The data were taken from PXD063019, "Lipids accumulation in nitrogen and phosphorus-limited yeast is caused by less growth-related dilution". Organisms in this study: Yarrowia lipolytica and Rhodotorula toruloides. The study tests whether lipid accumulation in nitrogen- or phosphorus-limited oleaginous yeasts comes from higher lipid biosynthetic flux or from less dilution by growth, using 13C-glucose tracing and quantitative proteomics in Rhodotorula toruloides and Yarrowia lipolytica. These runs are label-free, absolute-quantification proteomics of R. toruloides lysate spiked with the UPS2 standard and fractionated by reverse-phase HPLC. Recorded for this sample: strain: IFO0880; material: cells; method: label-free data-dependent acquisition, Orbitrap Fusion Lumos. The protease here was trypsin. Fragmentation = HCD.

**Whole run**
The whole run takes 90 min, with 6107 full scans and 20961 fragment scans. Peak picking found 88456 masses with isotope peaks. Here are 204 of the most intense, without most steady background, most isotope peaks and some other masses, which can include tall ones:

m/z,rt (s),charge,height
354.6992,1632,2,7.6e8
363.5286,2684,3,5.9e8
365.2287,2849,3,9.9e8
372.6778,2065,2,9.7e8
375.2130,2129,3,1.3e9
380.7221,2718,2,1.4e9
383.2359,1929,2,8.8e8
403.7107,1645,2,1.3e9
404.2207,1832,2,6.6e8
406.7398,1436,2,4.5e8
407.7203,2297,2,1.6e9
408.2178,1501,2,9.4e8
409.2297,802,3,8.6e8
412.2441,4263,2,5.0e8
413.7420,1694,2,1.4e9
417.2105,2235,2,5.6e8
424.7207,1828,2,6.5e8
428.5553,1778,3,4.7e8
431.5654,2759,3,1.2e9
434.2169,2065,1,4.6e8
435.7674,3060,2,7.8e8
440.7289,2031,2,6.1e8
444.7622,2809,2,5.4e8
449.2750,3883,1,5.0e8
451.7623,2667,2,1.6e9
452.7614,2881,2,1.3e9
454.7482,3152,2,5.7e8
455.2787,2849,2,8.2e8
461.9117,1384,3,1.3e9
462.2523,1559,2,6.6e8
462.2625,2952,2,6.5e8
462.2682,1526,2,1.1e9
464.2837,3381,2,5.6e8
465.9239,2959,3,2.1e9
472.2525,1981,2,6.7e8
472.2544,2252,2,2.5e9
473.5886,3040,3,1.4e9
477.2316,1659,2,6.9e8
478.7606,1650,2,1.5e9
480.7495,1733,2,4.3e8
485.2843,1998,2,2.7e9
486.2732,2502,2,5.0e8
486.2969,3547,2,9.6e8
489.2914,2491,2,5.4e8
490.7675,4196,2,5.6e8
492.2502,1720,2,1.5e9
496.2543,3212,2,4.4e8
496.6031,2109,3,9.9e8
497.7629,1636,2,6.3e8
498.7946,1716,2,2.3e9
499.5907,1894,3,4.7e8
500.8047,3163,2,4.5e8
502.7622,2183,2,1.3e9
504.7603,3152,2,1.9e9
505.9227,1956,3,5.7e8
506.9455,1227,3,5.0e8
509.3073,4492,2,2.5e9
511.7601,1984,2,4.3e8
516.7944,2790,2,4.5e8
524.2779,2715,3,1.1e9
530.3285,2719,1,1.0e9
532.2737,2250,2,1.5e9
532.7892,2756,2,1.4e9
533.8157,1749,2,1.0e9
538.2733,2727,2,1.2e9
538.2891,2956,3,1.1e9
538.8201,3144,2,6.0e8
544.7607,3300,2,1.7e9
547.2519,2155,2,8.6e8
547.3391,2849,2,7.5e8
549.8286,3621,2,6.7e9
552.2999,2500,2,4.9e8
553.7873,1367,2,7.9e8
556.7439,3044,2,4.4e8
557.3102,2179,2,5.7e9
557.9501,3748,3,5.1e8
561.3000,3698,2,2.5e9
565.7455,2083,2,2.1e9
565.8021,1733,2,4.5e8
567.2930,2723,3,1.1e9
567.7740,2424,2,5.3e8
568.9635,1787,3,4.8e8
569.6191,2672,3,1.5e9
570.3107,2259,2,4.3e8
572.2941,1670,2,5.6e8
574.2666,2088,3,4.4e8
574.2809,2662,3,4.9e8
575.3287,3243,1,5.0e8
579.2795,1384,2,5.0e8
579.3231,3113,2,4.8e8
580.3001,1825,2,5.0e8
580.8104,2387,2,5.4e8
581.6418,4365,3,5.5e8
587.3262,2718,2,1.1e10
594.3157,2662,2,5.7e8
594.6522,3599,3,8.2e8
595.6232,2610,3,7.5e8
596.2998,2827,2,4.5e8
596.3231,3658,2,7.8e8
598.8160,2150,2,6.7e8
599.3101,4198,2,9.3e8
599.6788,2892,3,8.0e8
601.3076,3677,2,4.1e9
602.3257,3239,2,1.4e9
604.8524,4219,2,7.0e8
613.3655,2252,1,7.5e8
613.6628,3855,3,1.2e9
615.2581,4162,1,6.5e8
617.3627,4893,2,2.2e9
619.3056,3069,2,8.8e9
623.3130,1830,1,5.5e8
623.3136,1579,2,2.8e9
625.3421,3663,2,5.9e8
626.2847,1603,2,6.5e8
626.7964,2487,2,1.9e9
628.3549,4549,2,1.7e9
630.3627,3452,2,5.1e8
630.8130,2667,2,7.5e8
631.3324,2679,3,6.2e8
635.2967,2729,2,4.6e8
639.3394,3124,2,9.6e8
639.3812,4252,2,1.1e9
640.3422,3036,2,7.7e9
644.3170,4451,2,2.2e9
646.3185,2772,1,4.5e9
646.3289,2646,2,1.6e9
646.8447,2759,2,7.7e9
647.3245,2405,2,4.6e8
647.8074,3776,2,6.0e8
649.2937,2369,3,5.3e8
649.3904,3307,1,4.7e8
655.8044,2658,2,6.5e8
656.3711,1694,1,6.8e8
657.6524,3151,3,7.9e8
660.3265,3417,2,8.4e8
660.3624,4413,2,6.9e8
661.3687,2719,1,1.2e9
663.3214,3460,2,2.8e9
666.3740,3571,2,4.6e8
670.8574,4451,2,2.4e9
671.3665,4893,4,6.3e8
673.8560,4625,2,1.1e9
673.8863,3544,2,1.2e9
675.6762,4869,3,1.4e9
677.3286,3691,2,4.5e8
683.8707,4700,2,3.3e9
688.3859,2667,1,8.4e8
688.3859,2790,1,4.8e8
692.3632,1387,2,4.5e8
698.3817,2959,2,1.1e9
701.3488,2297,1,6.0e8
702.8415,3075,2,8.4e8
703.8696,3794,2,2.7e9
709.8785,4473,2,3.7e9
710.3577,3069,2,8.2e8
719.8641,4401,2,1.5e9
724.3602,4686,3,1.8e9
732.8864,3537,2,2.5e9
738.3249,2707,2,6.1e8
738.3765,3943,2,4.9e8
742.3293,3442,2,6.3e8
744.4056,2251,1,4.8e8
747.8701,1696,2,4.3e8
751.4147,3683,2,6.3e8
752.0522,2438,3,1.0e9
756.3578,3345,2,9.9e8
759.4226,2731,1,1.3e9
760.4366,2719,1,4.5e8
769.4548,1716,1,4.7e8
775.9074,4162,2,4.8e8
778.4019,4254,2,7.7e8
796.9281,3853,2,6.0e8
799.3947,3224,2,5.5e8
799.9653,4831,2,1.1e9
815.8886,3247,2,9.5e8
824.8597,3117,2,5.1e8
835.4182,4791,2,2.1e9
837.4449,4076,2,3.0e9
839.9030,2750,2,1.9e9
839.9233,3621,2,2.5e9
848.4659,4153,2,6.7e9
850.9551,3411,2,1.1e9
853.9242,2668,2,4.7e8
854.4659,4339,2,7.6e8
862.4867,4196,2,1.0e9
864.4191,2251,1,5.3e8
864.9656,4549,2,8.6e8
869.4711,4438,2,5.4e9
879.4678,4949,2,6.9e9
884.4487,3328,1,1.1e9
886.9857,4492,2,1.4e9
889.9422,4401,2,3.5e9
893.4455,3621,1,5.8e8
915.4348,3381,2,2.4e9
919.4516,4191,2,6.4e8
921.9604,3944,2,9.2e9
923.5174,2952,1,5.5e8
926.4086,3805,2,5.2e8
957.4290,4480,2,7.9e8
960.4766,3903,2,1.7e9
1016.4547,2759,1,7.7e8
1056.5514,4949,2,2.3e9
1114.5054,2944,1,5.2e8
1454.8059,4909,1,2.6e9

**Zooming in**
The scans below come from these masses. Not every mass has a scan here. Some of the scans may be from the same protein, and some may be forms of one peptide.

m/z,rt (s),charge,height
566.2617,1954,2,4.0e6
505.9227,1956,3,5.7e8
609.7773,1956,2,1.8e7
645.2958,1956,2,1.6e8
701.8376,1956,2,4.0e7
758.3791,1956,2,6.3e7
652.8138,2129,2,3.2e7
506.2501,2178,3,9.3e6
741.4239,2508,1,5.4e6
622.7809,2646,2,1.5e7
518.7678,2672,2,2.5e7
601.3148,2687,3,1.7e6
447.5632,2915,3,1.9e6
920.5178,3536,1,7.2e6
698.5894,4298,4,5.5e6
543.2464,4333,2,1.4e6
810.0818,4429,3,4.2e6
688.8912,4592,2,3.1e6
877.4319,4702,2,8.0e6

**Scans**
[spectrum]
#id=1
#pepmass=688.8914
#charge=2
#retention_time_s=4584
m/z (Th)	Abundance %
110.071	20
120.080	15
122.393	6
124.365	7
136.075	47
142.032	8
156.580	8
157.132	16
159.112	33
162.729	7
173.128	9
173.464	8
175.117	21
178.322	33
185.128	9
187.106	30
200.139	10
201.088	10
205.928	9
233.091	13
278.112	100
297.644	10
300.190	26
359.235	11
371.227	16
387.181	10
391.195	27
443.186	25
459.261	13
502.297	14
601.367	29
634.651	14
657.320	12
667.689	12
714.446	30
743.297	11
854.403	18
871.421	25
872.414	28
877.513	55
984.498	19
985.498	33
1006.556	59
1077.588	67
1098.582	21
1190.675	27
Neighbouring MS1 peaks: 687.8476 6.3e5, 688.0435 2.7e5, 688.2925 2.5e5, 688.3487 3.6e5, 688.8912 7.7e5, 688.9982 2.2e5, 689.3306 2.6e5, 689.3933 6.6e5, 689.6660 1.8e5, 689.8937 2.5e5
Candidate: SVLAEYLVNAGIK
Estimated confidence: 99%
From: Inositol-3-phosphate synthase (RHTO0S_16e04588g, A0A061BME0)
Labelled peaks: 502.30 y5 | 601.37 y6 | 714.45 y7 | 877.51 y8 | 1006.56 y9 | 1077.59 y10 | 1190.68 y11 | 187.11 b2 | 300.19 b3 | 371.23 b4 | 159.11 a2 | 157.13 internal LA-28 | 185.13 internal LA | 201.09 internal AE | 136.08 Y immonium

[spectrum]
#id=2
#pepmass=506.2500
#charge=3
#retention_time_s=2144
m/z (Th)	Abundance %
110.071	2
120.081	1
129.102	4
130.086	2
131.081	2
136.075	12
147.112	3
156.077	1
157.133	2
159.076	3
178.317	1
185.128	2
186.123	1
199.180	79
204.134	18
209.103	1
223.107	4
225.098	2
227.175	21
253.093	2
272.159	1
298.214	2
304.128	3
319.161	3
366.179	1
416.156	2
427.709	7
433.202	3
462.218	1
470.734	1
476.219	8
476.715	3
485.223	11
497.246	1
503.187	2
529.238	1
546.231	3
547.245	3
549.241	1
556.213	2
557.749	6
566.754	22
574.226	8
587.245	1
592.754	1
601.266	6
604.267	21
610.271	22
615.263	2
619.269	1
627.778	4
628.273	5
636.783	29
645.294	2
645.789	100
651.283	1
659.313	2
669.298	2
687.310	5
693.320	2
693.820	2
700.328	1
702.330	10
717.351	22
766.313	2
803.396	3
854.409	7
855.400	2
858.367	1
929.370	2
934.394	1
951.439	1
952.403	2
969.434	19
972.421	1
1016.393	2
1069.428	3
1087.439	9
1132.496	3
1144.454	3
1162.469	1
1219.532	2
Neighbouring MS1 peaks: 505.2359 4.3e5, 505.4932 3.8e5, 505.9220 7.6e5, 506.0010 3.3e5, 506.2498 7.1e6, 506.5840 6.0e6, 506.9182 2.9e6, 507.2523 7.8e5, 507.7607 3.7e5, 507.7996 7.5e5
Candidate: LIASYN[+0.9840]HLGNNDGK
Estimated confidence: 99%
From: Inositol-3-phosphate synthase (RHTO0S_16e04588g, A0A061BME0)
Labelled peaks: 147.11 y1 | 204.13 y2 | 319.16 y3 | 433.20 y4 | 547.25 y5 | 604.27 y6 | 717.35 y7 | 854.41 y8 | 427.71 y8(2+) | 969.43 y9 | 485.22 y9(2+) | 1132.50 y10 | 566.75 y10(2+) | 1219.53 y11 | 610.27 y11(2+) | 645.79 y12(2+) | 702.33 y13(2+) | 227.18 b2 | 298.21 b3 | 129.10 y1-18 | 130.09 y1-17 | 186.12 y2-18 | 529.24 y5-18 | 587.25 y6-17 | 700.33 y7-17 | 952.40 y9-17 | 476.22 y9-18(2+) | 557.75 y10-18(2+) | 601.27 y11-18(2+) | 636.78 y12-18(2+) | 693.32 y13-18(2+) | 693.82 y13-17(2+) | 199.18 a2 | 131.08 internal AS-28 | 157.13 internal IA-28 | 159.08 internal AS | 185.13 internal IA | 225.10 internal N[+0.9840]H-28 | 253.09 internal N[+0.9840]H | 272.16 internal IAS | 366.18 internal N[+0.9840]HL | 416.16 internal YN[+0.9840]H | 503.19 internal SYN[+0.9840]H | 110.07 H immonium | 136.08 Y immonium

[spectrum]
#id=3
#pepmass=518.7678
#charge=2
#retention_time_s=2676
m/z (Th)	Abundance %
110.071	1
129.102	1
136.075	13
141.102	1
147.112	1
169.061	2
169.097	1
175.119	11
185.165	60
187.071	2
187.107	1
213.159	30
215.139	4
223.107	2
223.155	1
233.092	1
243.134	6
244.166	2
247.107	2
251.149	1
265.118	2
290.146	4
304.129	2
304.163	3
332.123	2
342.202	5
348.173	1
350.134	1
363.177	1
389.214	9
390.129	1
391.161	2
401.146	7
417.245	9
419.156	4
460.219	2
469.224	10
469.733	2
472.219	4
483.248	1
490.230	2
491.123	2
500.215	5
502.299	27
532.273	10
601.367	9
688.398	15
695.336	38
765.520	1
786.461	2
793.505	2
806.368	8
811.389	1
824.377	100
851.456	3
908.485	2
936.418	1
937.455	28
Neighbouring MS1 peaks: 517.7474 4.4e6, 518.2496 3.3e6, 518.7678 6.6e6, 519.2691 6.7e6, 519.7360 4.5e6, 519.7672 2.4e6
Candidate: VLEYDLQ[+0.9840]R
Estimated confidence: 99%
From: Inositol-3-phosphate synthase (RHTO0S_16e04588g, A0A061BME0)
Labelled peaks: 175.12 y1 | 304.16 y2 | 417.25 y3 | 532.27 y4 | 695.34 y5 | 348.17 y5(2+) | 824.38 y6 | 937.46 y7 | 213.16 b2 | 342.20 b3 | 806.37 y6-18 | 185.17 a2 | 215.14 internal LE-28 | 243.13 internal LE | 136.08 Y immonium

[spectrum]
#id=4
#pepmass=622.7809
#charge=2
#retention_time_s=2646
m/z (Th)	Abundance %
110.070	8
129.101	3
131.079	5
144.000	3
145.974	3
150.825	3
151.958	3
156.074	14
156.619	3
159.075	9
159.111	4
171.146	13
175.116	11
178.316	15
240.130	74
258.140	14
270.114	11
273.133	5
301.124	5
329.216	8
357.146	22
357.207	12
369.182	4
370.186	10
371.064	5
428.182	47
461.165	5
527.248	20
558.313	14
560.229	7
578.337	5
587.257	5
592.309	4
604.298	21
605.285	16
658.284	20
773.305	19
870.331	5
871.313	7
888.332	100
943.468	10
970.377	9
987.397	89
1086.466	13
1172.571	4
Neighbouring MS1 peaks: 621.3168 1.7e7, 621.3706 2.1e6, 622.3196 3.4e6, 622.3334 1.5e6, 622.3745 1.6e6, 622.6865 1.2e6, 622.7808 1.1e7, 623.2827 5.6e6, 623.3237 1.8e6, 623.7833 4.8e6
Candidate: ASVVDDMVASNH
Estimated confidence: 99%
From: Inositol-3-phosphate synthase (RHTO0S_16e04588g, A0A061BME0)
Labelled peaks: 156.07 y1 | 270.11 y2 | 357.15 y3 | 428.18 y4 | 527.25 y5 | 658.28 y6 | 773.31 y7 | 888.33 y8 | 987.40 y9 | 1086.47 y10 | 159.08 b2 | 258.14 b3 | 357.21 b4 | 587.26 b6 | 870.33 y8-18 | 871.31 y8-17 | 970.38 y9-17 | 240.13 b3-18 | 131.08 a2 | 461.17 internal VDDM | 110.07 H immonium

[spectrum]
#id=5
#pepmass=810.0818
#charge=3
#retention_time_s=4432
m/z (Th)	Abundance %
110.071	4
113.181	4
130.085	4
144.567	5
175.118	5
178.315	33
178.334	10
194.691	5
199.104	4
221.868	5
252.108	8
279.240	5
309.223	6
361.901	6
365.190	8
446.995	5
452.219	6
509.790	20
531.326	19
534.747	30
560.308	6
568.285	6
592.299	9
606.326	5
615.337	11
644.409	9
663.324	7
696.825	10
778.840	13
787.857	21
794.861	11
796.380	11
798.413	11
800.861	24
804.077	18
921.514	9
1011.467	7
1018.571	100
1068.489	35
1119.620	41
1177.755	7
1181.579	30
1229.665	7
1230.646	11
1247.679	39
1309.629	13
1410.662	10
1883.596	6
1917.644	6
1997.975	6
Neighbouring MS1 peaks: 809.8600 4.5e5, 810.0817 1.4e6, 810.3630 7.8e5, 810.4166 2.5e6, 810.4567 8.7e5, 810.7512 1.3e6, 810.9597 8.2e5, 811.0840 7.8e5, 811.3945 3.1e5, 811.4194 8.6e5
Candidate: HNISWGTTNGIQTPNYIGSLVR
Estimated confidence: 99%
From: Inositol-3-phosphate synthase (RHTO0S_16e04588g, A0A061BME0)
Labelled peaks: 175.12 y1 | 531.33 y5 | 644.41 y6 | 921.51 y8 | 1018.57 y9 | 509.79 y9(2+) | 1119.62 y10 | 560.31 y10(2+) | 1247.68 y11 | 252.11 b2 | 365.19 b3 | 452.22 b4 | 796.38 b7 | 1011.47 b9 | 1068.49 b10 | 534.75 b10(2+) | 1181.58 b11 | 1309.63 b12 | 1410.66 b13 | 1229.67 y11-18 | 1230.65 y11-17 | 615.34 y11-18(2+) | 696.83 b13-18(2+) | 804.08 precursor-18(3+) | 110.07 H immonium

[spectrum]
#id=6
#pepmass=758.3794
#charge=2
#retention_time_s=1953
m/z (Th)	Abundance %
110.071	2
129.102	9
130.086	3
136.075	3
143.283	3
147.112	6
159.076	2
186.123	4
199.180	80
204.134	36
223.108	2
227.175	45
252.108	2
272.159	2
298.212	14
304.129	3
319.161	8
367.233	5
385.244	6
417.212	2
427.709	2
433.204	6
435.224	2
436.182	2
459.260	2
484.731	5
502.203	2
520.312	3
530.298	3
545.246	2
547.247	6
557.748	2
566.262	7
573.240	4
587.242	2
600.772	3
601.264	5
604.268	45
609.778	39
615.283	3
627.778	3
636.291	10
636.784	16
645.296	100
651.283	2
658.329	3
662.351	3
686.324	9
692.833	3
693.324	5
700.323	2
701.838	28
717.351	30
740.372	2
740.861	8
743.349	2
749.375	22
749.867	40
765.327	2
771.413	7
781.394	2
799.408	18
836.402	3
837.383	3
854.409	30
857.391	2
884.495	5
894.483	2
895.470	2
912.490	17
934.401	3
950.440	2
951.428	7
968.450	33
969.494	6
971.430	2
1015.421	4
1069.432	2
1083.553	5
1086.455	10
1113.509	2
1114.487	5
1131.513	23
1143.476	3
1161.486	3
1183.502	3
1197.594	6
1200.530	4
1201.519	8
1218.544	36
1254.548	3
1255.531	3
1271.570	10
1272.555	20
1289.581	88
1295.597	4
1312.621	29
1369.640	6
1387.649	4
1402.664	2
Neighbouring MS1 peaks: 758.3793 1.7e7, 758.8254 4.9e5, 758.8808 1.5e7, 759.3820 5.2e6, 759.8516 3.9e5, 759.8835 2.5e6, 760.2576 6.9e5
Relative to scan 2, this peptide measures about 0.98 Da lighter. Shared peaks include that scan's y2, y3, y4, y5, y6, y7, y8 and y8(2+). Moved by the same mass, divided by the ion's charge: that scan's y9 to 968.45, y9(2+) to 484.73, y10 to 1131.51, y10(2+) to 566.26, y11 to 1218.54.
Candidate: LIASYNHLGNNDGK
Estimated confidence: 99%
From: Inositol-3-phosphate synthase (RHTO0S_16e04588g, A0A061BME0)
Labelled peaks: 147.11 y1 | 204.13 y2 | 319.16 y3 | 433.20 y4 | 547.25 y5 | 604.27 y6 | 717.35 y7 | 854.41 y8 | 427.71 y8(2+) | 968.45 y9 | 484.73 y9(2+) | 1131.51 y10 | 566.26 y10(2+) | 1218.54 y11 | 609.78 y11(2+) | 1289.58 y12 | 645.30 y12(2+) | 1402.66 y13 | 701.84 y13(2+) | 227.18 b2 | 298.21 b3 | 385.24 b4 | 662.35 b6 | 799.41 b7 | 912.49 b8 | 1083.55 b10 | 1197.59 b11 | 1312.62 b12 | 1369.64 b13 | 129.10 y1-18 | 130.09 y1-17 | 186.12 y2-18 | 587.24 y6-17 | 700.32 y7-17 | 836.40 y8-18 | 837.38 y8-17 | 950.44 y9-18 | 951.43 y9-17 | 1113.51 y10-18 | 1114.49 y10-17 | 557.75 y10-17(2+) | 1200.53 y11-18 | 1201.52 y11-17 | 600.77 y11-18(2+) | 601.26 y11-17(2+) | 1271.57 y12-18 | 1272.56 y12-17 | 636.29 y12-18(2+) | 636.78 y12-17(2+) | 692.83 y13-18(2+) | 693.32 y13-17(2+) | 367.23 b4-18 | 530.30 b5-18 | 781.39 b7-18 | 894.48 b8-18 | 895.47 b8-17 | 1295.60 b12-17 | 199.18 a2 | 771.41 a7 | 884.50 a8 | 749.38 precursor-18(2+) | 749.87 precursor-17(2+) | 159.08 internal AS | 252.11 internal NH | 272.16 internal IAS | 435.22 internal IASY | 436.18 internal ASYN | 502.20 internal SYNH | 110.07 H immonium | 136.08 Y immonium

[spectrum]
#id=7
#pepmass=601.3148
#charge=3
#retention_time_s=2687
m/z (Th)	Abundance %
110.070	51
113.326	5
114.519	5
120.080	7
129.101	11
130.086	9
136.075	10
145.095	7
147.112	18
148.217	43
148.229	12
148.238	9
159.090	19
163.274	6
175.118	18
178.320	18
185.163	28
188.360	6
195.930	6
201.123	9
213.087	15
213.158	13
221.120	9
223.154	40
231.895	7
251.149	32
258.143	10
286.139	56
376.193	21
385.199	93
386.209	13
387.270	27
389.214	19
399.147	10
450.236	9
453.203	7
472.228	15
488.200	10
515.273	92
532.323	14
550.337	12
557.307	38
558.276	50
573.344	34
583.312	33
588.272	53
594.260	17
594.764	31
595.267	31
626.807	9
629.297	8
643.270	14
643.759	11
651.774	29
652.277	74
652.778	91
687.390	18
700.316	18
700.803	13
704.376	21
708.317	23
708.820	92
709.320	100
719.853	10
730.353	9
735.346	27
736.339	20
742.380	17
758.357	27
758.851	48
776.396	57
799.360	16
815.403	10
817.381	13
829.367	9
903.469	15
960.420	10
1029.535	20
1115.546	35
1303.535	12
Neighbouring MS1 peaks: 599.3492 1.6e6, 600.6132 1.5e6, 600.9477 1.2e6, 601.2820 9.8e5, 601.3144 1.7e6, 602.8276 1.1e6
Candidate: HIISVHPDAQGTGVGWK
Estimated confidence: 90%
From: Acyl-CoA N-acyltransferase (FGENESH: predicted gene_3.32, A0A0K3CAZ7)
Labelled peaks: 147.11 y1 | 704.38 y7 | 903.47 y9 | 1115.55 y11 | 558.28 y11(2+) | 626.81 y12(2+) | 719.85 y14(2+) | 776.40 y15(2+) | 251.15 b2 | 550.34 b5 | 687.39 b6 | 450.24 b8(2+) | 129.10 y1-18 | 130.09 y1-17 | 815.40 y8-17 | 532.32 b5-18 | 223.15 a2 | 258.14 internal TGV | 110.07 H immonium | 159.09 W immonium

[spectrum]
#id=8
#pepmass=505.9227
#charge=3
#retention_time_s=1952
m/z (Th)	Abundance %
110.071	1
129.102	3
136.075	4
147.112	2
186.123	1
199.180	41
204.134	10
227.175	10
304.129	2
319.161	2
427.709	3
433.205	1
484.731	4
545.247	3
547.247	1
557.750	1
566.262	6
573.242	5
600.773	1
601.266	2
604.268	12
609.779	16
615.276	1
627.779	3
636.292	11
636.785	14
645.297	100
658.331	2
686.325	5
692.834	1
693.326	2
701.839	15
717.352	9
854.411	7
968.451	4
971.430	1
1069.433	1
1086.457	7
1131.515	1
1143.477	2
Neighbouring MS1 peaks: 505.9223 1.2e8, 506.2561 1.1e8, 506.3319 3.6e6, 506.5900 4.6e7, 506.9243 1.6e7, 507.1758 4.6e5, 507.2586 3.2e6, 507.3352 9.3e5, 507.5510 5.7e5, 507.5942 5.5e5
The same neutral mass as scan 6, at another charge and at about the same time. Recurring here: that scan's y8(2+), y9, y9(2+), y10, y10(2+), y11(2+), y12(2+) and y13(2+).
Candidate: LIASYNHLGNNDGK
Estimated confidence: 99%
From: Inositol-3-phosphate synthase (RHTO0S_16e04588g, A0A061BME0)
Labelled peaks: 147.11 y1 | 204.13 y2 | 319.16 y3 | 433.21 y4 | 547.25 y5 | 604.27 y6 | 717.35 y7 | 854.41 y8 | 427.71 y8(2+) | 968.45 y9 | 484.73 y9(2+) | 1131.52 y10 | 566.26 y10(2+) | 609.78 y11(2+) | 645.30 y12(2+) | 701.84 y13(2+) | 227.18 b2 | 129.10 y1-18 | 186.12 y2-18 | 557.75 y10-17(2+) | 600.77 y11-18(2+) | 601.27 y11-17(2+) | 636.29 y12-18(2+) | 636.79 y12-17(2+) | 692.83 y13-18(2+) | 693.33 y13-17(2+) | 199.18 a2 | 110.07 H immonium | 136.08 Y immonium

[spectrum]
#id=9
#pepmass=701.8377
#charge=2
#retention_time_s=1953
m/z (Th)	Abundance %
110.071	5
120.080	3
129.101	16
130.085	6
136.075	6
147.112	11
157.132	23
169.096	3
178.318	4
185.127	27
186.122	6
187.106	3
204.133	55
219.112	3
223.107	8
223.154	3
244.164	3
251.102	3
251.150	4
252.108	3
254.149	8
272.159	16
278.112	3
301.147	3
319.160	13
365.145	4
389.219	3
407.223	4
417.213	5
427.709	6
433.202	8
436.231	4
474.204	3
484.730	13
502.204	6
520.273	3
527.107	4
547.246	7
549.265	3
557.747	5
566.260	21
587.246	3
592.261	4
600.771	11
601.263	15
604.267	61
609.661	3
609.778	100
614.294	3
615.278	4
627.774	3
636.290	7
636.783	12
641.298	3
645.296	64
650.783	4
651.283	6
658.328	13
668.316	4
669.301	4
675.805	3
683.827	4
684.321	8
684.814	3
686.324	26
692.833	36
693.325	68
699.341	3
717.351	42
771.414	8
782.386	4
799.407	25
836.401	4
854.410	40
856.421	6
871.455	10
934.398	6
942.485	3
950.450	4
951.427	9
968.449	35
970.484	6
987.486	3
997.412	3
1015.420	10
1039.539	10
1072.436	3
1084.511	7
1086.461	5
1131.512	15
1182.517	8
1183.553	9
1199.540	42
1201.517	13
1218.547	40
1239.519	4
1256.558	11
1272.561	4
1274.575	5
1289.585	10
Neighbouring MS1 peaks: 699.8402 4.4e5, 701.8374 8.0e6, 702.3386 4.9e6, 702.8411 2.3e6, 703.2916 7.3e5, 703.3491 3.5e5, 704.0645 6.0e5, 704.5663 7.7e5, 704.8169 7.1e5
Relative to scan 6, the neutral mass is about 113.08 Da lighter. The two peak together, so the shorter may have broken off the longer in the ion source. Recurring here: scan 6's y9, y9(2+), y10, y10(2+), y11, y11(2+), y12 and y12(2+). Shifted by that mass: that scan's b3 to 185.13 (b2 here), b4 to 272.16 (b3 here), b6 to 549.27 (b5 here), b7 to 686.32 (b6 here), b8 to 799.41 (b7 here).
Candidate: IASYNHLGNNDGK
Estimated confidence: 99%
From: Inositol-3-phosphate synthase (RHTO0S_16e04588g, A0A061BME0)
Labelled peaks: 147.11 y1 | 204.13 y2 | 319.16 y3 | 433.20 y4 | 547.25 y5 | 604.27 y6 | 717.35 y7 | 854.41 y8 | 427.71 y8(2+) | 968.45 y9 | 484.73 y9(2+) | 1131.51 y10 | 566.26 y10(2+) | 1218.55 y11 | 609.78 y11(2+) | 1289.59 y12 | 645.30 y12(2+) | 185.13 b2 | 272.16 b3 | 549.27 b5 | 686.32 b6 | 799.41 b7 | 856.42 b8 | 1084.51 b10 | 1199.54 b11 | 1256.56 b12 | 129.10 y1-18 | 130.09 y1-17 | 186.12 y2-18 | 187.11 y2-17 | 301.15 y3-18 | 587.25 y6-17 | 699.34 y7-18 | 836.40 y8-18 | 950.45 y9-18 | 951.43 y9-17 | 557.75 y10-17(2+) | 1201.52 y11-17 | 600.77 y11-18(2+) | 601.26 y11-17(2+) | 1272.56 y12-17 | 636.29 y12-18(2+) | 636.78 y12-17(2+) | 254.15 b3-18 | 417.21 b4-18 | 668.32 b6-18 | 669.30 b6-17 | 782.39 b7-17 | 1182.52 b11-17 | 157.13 a2 | 244.16 a3 | 658.33 a6 | 771.41 a7 | 692.83 precursor-18(2+) | 693.33 precursor-17(2+) | 223.11 internal SY-28 | 223.15 internal HL-28 | 251.10 internal SY | 251.15 internal HL | 252.11 internal NH | 278.11 internal YN | 365.15 internal SYN | 502.20 internal SYNH | 110.07 H immonium | 136.08 Y immonium

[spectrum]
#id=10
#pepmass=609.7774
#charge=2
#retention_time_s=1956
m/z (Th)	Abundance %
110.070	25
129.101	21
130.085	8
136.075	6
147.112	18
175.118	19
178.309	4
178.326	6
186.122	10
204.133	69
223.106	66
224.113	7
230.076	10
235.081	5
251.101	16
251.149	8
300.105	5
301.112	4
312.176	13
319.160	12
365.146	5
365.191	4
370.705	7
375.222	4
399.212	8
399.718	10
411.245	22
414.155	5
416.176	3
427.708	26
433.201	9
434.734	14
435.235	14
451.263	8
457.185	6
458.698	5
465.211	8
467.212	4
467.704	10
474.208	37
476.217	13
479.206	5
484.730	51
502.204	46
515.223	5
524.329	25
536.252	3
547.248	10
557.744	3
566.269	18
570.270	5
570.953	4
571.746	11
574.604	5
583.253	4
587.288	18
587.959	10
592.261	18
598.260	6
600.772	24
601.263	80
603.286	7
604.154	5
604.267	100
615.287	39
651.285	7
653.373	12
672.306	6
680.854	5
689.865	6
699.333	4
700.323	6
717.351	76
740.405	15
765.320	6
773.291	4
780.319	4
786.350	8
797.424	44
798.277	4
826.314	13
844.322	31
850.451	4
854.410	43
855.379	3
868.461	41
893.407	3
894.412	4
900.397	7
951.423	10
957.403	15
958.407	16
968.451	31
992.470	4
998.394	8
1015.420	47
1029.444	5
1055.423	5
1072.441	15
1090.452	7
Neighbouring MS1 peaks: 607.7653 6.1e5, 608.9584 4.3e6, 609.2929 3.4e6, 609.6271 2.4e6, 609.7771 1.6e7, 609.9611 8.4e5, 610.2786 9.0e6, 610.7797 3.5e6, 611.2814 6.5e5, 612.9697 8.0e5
Relative to scan 9, this peptide measures about 184.12 Da lighter. The two peak together, so the shorter may have broken off the longer in the ion source. The peaks in common include scan 9's y4, y5, y6, y7, y8, y8(2+), y9 and y9(2+). Moved by the same mass: scan 9's b5 to 365.15 (b3 here), b6 to 502.20 (b4 here), b7 to 615.29 (b5 here), b8 to 672.31 (b6 here), b10 to 900.40 (b8 here).
Candidate: SYNHLGNNDGK
Estimated confidence: 99%
From: Inositol-3-phosphate synthase (RHTO0S_16e04588g, A0A061BME0)
Labelled peaks: 147.11 y1 | 204.13 y2 | 319.16 y3 | 433.20 y4 | 547.25 y5 | 604.27 y6 | 717.35 y7 | 854.41 y8 | 427.71 y8(2+) | 968.45 y9 | 484.73 y9(2+) | 251.10 b2 | 365.15 b3 | 502.20 b4 | 615.29 b5 | 672.31 b6 | 786.35 b7 | 900.40 b8 | 1015.42 b9 | 1072.44 b10 | 129.10 y1-18 | 130.09 y1-17 | 186.12 y2-18 | 416.18 y4-17 | 699.33 y7-18 | 700.32 y7-17 | 951.42 y9-17 | 476.22 y9-17(2+) | 557.74 y10-17(2+) | 598.26 b5-17 | 998.39 b9-17 | 1055.42 b10-17 | 223.11 a2 | 474.21 a4 | 587.29 a5 | 600.77 precursor-18(2+) | 601.26 precursor-17(2+) | 230.08 internal ND | 251.15 internal HL | 365.19 internal NHL | 110.07 H immonium | 136.08 Y immonium

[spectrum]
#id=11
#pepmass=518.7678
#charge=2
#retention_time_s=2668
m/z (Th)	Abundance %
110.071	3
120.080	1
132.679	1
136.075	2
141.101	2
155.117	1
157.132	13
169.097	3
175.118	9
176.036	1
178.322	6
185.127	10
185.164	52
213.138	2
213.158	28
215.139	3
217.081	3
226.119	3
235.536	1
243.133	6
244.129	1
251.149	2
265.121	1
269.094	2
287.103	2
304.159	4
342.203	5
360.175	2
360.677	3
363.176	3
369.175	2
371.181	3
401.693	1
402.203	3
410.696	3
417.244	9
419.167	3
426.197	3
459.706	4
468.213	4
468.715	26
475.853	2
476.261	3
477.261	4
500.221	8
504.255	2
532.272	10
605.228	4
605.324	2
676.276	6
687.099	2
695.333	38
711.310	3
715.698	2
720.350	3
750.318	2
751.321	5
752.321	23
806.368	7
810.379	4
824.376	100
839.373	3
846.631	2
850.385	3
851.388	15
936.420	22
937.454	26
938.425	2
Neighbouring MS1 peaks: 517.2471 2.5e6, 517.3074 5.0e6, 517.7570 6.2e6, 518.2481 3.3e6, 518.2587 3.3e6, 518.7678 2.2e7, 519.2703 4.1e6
Same precursor as scan 3 and at about the same time. Shared peaks include scan 3's b3, y1, y2, y3, y4, y5, y6 and y7.
Candidate: VLEYDLQ[+0.9840]R
Estimated confidence: 99%
From: Inositol-3-phosphate synthase (RHTO0S_16e04588g, A0A061BME0)
Labelled peaks: 175.12 y1 | 304.16 y2 | 417.24 y3 | 532.27 y4 | 695.33 y5 | 824.38 y6 | 937.45 y7 | 213.16 b2 | 342.20 b3 | 806.37 y6-18 | 185.16 a2 | 215.14 internal LE-28 | 243.13 internal LE | 136.08 Y immonium

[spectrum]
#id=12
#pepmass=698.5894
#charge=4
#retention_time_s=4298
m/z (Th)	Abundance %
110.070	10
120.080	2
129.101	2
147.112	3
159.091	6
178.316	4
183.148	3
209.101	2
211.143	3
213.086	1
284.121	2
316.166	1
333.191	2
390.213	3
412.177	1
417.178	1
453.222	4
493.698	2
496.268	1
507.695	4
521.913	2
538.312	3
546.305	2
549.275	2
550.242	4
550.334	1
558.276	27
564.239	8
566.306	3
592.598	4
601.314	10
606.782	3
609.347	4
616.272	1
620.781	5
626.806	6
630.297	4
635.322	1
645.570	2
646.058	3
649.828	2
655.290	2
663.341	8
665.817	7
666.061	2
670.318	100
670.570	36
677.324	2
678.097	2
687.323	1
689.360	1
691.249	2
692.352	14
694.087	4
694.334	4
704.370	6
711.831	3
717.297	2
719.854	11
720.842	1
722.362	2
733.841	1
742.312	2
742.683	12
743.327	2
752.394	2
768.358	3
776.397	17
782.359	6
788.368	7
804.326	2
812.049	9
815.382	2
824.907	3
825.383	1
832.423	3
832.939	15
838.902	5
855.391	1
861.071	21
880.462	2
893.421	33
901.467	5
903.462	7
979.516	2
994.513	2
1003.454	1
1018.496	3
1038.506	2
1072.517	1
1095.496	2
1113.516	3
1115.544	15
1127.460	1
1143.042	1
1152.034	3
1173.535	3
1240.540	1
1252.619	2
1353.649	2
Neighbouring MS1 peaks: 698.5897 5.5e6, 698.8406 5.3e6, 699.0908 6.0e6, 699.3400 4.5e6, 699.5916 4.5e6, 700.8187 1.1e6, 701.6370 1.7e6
Compared with scan 7, the neutral mass is about 989.41 Da heavier. Recurring here: scan 7's y1, y7, y9, y11, y11(2+), y12(2+), y14(2+) and y15(2+).
Candidate: IPFAHC[+47.9847]SWHIISVHPDAQGTGVGWK
Estimated confidence: 90%
From: Acyl-CoA N-acyltransferase (FGENESH: predicted gene_3.32, A0A0K3CAZ7)
Labelled peaks: 147.11 y1 | 333.19 y2 | 390.21 y3 | 546.31 y5 | 704.37 y7 | 832.42 y8 | 903.46 y9 | 1018.50 y10 | 1115.54 y11 | 558.28 y11(2+) | 626.81 y12(2+) | 719.85 y14(2+) | 776.40 y15(2+) | 832.94 y16(2+) | 901.47 y17(2+) | 601.31 y17(3+) | 994.51 y18(2+) | 663.34 y18(3+) | 692.35 y19(3+) | 1113.52 y20(2+) | 742.68 y20(3+) | 788.37 y21(3+) | 812.05 y22(3+) | 861.07 y23(3+) | 646.06 y23(4+) | 893.42 y24(3+) | 670.32 y24(4+) | 211.14 b2 | 566.31 b5 | 717.30 b6 | 804.33 b7 | 1127.46 b9 | 564.24 b9(2+) | 620.78 b10(2+) | 677.32 b11(2+) | 720.84 b12(2+) | 838.90 b14(2+) | 630.30 b16(3+) | 1152.03 b21(2+) | 768.36 b21(3+) | 129.10 y1-18 | 316.17 y2-17 | 549.28 y11-18(2+) | 1173.54 y21-17(2+) | 711.83 b12-18(2+) | 183.15 a2 | 538.31 a5 | 694.09 precursor-18(4+) | 694.33 precursor-17(4+) | 209.10 internal AH | 213.09 internal PD | 284.12 internal PDA | 453.22 internal PFAH | 691.25 internal PFAHC[+47.9847]S | 110.07 H immonium | 120.08 F immonium | 159.09 W immonium | 670.57 y24(4+) M+1

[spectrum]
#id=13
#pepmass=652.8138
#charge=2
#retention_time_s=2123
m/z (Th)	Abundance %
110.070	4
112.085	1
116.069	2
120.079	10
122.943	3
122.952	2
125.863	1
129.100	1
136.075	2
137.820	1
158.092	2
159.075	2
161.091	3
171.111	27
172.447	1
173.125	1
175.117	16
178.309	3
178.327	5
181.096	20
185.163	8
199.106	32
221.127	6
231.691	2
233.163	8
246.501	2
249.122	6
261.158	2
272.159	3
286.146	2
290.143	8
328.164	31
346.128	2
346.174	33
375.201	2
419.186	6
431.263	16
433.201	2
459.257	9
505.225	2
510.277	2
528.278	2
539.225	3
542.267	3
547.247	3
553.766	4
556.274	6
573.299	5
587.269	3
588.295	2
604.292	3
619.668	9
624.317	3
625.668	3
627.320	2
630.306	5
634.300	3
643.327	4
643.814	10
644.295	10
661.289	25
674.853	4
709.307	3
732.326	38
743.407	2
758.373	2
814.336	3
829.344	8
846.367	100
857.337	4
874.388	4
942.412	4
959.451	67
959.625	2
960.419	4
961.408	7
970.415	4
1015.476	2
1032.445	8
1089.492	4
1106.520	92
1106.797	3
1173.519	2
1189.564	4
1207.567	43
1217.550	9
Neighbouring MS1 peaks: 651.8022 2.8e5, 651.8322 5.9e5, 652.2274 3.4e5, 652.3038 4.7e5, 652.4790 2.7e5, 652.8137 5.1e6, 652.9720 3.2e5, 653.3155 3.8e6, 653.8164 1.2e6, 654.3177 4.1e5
Candidate: PTFINANQEDR
Estimated confidence: 99%
From: Inositol-3-phosphate synthase (RHTO0S_16e04588g, A0A061BME0)
Labelled peaks: 175.12 y1 | 290.14 y2 | 419.19 y3 | 547.25 y4 | 661.29 y5 | 732.33 y6 | 846.37 y7 | 959.45 y8 | 1106.52 y9 | 553.77 y9(2+) | 1207.57 y10 | 604.29 y10(2+) | 199.11 b2 | 346.17 b3 | 459.26 b4 | 573.30 b5 | 758.37 b7 | 1015.48 b9 | 158.09 y1-17 | 829.34 y7-17 | 942.41 y8-17 | 1089.49 y9-17 | 1189.56 y10-18 | 181.10 b2-18 | 328.16 b3-18 | 556.27 b5-17 | 627.32 b6-17 | 171.11 a2 | 431.26 a4 | 643.81 precursor-18(2+) | 644.30 precursor-17(2+) | 221.13 internal TF-28 | 233.16 internal FI-28 | 249.12 internal TF | 261.16 internal FI | 375.20 internal FIN | 112.09 R-17 immonium | 120.08 F immonium

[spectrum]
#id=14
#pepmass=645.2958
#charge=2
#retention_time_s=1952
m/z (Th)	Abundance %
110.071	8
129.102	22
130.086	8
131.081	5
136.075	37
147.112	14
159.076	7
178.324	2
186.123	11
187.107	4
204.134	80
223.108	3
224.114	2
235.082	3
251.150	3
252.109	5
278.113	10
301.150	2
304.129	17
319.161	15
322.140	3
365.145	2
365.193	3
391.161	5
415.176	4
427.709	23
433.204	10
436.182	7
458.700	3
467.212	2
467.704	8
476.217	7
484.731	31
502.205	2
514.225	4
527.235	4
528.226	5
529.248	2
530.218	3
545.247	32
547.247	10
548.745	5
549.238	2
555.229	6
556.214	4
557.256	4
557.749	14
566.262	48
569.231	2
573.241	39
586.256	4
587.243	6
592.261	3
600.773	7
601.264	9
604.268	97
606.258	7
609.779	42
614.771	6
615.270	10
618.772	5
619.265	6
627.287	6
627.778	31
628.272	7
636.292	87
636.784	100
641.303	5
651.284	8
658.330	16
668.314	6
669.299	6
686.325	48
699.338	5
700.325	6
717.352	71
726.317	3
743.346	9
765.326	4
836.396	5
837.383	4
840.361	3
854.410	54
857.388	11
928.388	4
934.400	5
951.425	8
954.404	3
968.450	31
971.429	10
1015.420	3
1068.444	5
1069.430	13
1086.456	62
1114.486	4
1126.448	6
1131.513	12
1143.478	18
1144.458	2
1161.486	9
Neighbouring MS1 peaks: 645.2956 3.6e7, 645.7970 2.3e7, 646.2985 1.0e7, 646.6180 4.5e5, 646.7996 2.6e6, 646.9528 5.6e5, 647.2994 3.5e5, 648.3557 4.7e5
Against scan 10, the neutral mass is about 71.04 Da heavier. The two peak together, so the shorter may have broken off the longer in the ion source. Recurring here: that scan's y4, y5, y6, y7, y8, y8(2+), y9 and y9(2+). Moved by the same mass: that scan's b2 to 322.14 (b3 here), b3 to 436.18 (b4 here), b4 to 573.24 (b5 here), b5 to 686.33 (b6 here), b6 to 743.35 (b7 here).
Candidate: ASYNHLGNNDGK
Estimated confidence: 99%
From: Inositol-3-phosphate synthase (RHTO0S_16e04588g, A0A061BME0)
Labelled peaks: 147.11 y1 | 204.13 y2 | 319.16 y3 | 433.20 y4 | 547.25 y5 | 604.27 y6 | 717.35 y7 | 854.41 y8 | 427.71 y8(2+) | 968.45 y9 | 484.73 y9(2+) | 1131.51 y10 | 566.26 y10(2+) | 609.78 y11(2+) | 159.08 b2 | 322.14 b3 | 436.18 b4 | 573.24 b5 | 686.33 b6 | 743.35 b7 | 857.39 b8 | 971.43 b9 | 1086.46 b10 | 1143.48 b11 | 129.10 y1-18 | 130.09 y1-17 | 186.12 y2-18 | 187.11 y2-17 | 301.15 y3-18 | 530.22 y5-17 | 586.26 y6-18 | 587.24 y6-17 | 699.34 y7-18 | 700.33 y7-17 | 836.40 y8-18 | 837.38 y8-17 | 951.43 y9-17 | 476.22 y9-17(2+) | 1114.49 y10-17 | 557.26 y10-18(2+) | 557.75 y10-17(2+) | 600.77 y11-18(2+) | 601.26 y11-17(2+) | 304.13 b3-18 | 555.23 b5-18 | 556.21 b5-17 | 668.31 b6-18 | 669.30 b6-17 | 726.32 b7-17 | 840.36 b8-17 | 954.40 b9-17 | 1068.44 b10-18 | 1069.43 b10-17 | 1126.45 b11-17 | 131.08 a2 | 545.25 a5 | 658.33 a6 | 636.29 precursor-18(2+) | 636.78 precursor-17(2+) | 224.11 internal NH-28 | 251.15 internal HL | 252.11 internal NH | 278.11 internal YN | 365.15 internal SYN | 365.19 internal NHL | 502.21 internal SYNH | 110.07 H immonium | 136.08 Y immonium

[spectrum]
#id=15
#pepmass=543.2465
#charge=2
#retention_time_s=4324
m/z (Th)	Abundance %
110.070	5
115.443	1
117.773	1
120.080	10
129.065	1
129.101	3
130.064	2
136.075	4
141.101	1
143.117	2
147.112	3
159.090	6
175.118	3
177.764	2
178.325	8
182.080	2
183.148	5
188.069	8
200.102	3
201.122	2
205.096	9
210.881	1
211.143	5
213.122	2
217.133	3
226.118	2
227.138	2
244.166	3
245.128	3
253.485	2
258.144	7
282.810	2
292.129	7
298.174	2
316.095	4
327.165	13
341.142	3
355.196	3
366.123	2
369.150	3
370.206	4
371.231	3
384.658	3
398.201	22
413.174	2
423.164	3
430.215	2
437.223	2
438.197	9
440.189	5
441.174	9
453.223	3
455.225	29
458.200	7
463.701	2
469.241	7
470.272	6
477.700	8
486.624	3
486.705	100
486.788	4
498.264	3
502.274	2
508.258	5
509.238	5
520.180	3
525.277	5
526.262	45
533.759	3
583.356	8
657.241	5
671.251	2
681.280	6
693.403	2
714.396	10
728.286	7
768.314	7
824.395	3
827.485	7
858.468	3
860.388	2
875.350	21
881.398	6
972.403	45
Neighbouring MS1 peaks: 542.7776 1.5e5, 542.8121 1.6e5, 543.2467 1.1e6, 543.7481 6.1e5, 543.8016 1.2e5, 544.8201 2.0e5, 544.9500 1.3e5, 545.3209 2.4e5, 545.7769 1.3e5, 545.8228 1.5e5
Candidate: IPFAHC[+125.0477]SW
Estimated confidence: 99%
From: Acyl-CoA N-acyltransferase (FGENESH: predicted gene_3.32, A0A0K3CAZ7)
Labelled peaks: 205.10 y1 | 292.13 y2 | 520.18 y3 | 657.24 y4 | 728.29 y5 | 875.35 y6 | 972.40 y7 | 486.71 y7(2+) | 211.14 b2 | 881.40 b7 | 477.70 y7-18(2+) | 183.15 a2 | 217.13 internal PF-28 | 245.13 internal PF | 316.10 internal C[+125.0477]S | 366.12 internal HC[+125.0477] | 453.22 internal PFAH | 681.28 internal PFAHC[+125.0477] | 768.31 internal PFAHC[+125.0477]S | 110.07 H immonium | 120.08 F immonium | 159.09 W immonium

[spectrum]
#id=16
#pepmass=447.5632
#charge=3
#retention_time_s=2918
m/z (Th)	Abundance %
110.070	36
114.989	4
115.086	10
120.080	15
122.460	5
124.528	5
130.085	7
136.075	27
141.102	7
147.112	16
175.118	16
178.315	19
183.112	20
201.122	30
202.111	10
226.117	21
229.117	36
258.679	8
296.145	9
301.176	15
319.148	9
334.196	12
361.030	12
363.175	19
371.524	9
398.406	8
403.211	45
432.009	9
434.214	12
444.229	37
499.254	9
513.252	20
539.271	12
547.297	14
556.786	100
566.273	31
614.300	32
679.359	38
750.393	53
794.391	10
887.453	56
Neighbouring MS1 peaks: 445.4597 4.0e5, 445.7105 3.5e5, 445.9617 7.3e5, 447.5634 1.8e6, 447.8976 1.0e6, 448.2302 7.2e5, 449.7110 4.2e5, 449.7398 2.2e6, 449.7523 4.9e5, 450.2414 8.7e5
Candidate: IDPQHALYPMR
Estimated confidence: 99%
From: Acyl-CoA N-acyltransferase (FGENESH: predicted gene_3.32, A0A0K3CAZ7)
Labelled peaks: 175.12 y1 | 403.21 y3 | 202.11 y3(2+) | 566.27 y4 | 679.36 y5 | 750.39 y6 | 887.45 y7 | 444.23 y7(2+) | 556.79 y9(2+) | 371.52 y9(3+) | 614.30 y10(2+) | 229.12 b2 | 296.15 b5(2+) | 201.12 a2 | 226.12 internal PQ | 363.18 internal PQH | 434.21 internal PQHA | 547.30 internal PQHAL | 110.07 H immonium | 136.08 Y immonium

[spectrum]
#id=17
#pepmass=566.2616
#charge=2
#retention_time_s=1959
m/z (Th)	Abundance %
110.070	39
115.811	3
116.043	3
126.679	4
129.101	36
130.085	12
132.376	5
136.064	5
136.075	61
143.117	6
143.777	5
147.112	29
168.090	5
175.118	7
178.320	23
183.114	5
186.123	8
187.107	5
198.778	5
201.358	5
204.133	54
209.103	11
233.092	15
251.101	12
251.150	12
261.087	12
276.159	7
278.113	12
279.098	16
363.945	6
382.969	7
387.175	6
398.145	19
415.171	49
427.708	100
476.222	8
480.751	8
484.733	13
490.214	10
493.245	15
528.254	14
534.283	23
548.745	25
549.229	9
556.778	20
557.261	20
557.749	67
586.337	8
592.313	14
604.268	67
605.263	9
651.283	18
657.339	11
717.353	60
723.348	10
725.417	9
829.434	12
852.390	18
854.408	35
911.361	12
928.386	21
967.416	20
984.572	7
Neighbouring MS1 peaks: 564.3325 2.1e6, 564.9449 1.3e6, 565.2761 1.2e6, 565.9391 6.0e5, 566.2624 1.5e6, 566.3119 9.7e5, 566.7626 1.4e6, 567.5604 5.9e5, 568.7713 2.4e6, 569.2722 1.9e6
Relative to scan 10, this peptide measures about 87.03 Da lighter. The peaks in common include scan 10's y1, y2, y6, y7, y8, y8(2+) and y9(2+). Moved by the same mass: scan 10's b3 to 278.11 (b2 here), b4 to 415.17 (b3 here), b5 to 528.25 (b4 here), b9 to 928.39 (b8 here).
Candidate: YNHLGNNDGK
Estimated confidence: 99%
From: Inositol-3-phosphate synthase (RHTO0S_16e04588g, A0A061BME0)
Labelled peaks: 147.11 y1 | 204.13 y2 | 604.27 y6 | 717.35 y7 | 854.41 y8 | 427.71 y8(2+) | 484.73 y9(2+) | 278.11 b2 | 415.17 b3 | 528.25 b4 | 928.39 b8 | 129.10 y1-18 | 130.09 y1-17 | 186.12 y2-18 | 187.11 y2-17 | 476.22 y9-17(2+) | 261.09 b2-17 | 398.15 b3-17 | 911.36 b8-17 | 387.18 a3 | 557.26 precursor-18(2+) | 557.75 precursor-17(2+) | 251.15 internal HL | 110.07 H immonium | 136.08 Y immonium

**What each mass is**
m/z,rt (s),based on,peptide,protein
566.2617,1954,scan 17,YNHLGNNDGK,Inositol-3-phosphate synthase (A0A061BME0)
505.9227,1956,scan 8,LIASYNHLGNNDGK,Inositol-3-phosphate synthase (A0A061BME0)
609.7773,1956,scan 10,SYNHLGNNDGK,Inositol-3-phosphate synthase (A0A061BME0)
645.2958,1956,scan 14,ASYNHLGNNDGK,Inositol-3-phosphate synthase (A0A061BME0)
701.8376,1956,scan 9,IASYNHLGNNDGK,Inositol-3-phosphate synthase (A0A061BME0)
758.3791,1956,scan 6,LIASYNHLGNNDGK,Inositol-3-phosphate synthase (A0A061BME0)
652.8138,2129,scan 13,PTFINANQEDR,Inositol-3-phosphate synthase (A0A061BME0)
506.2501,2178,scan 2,LIASYN[+0.9840]HLGNNDGK,Inositol-3-phosphate synthase (A0A061BME0)
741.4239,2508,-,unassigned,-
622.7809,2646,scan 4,ASVVDDMVASNH,Inositol-3-phosphate synthase (A0A061BME0)
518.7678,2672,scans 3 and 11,VLEYDLQ[+0.9840]R,Inositol-3-phosphate synthase (A0A061BME0)
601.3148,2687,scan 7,HIISVHPDAQGTGVGWK,Acyl-CoA N-acyltransferase (A0A0K3CAZ7)
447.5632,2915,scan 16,IDPQHALYPMR,Acyl-CoA N-acyltransferase (A0A0K3CAZ7)
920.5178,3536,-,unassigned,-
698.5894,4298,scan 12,IPFAHC[+47.9847]SWHIISVHPDAQGTGVGWK,Acyl-CoA N-acyltransferase (A0A0K3CAZ7)
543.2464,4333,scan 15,IPFAHC[+125.0477]SW,Acyl-CoA N-acyltransferase (A0A0K3CAZ7)
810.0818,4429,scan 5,HNISWGTTNGIQTPNYIGSLVR,Inositol-3-phosphate synthase (A0A061BME0)
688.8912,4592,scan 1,SVLAEYLVNAGIK,Inositol-3-phosphate synthase (A0A061BME0)
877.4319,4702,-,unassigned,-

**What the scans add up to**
- Scans 1, 2, 3, 4, 5, 6, 8, 9, 10, 11, 13, 14 and 17: 10 peptides of Inositol-3-phosphate synthase (RHTO0S_16e04588g, A0A061BME0). These scans cover residues 141-162, 214-221, 239-249, 373-385, 388-401 and 417-428 of its 589 residues.
- Scans 7, 12, 15 and 16: 4 peptides of Acyl-CoA N-acyltransferase (FGENESH: predicted gene_3.32, A0A0K3CAZ7). These scans cover residues 186-196 and 318-342 of its 402 residues.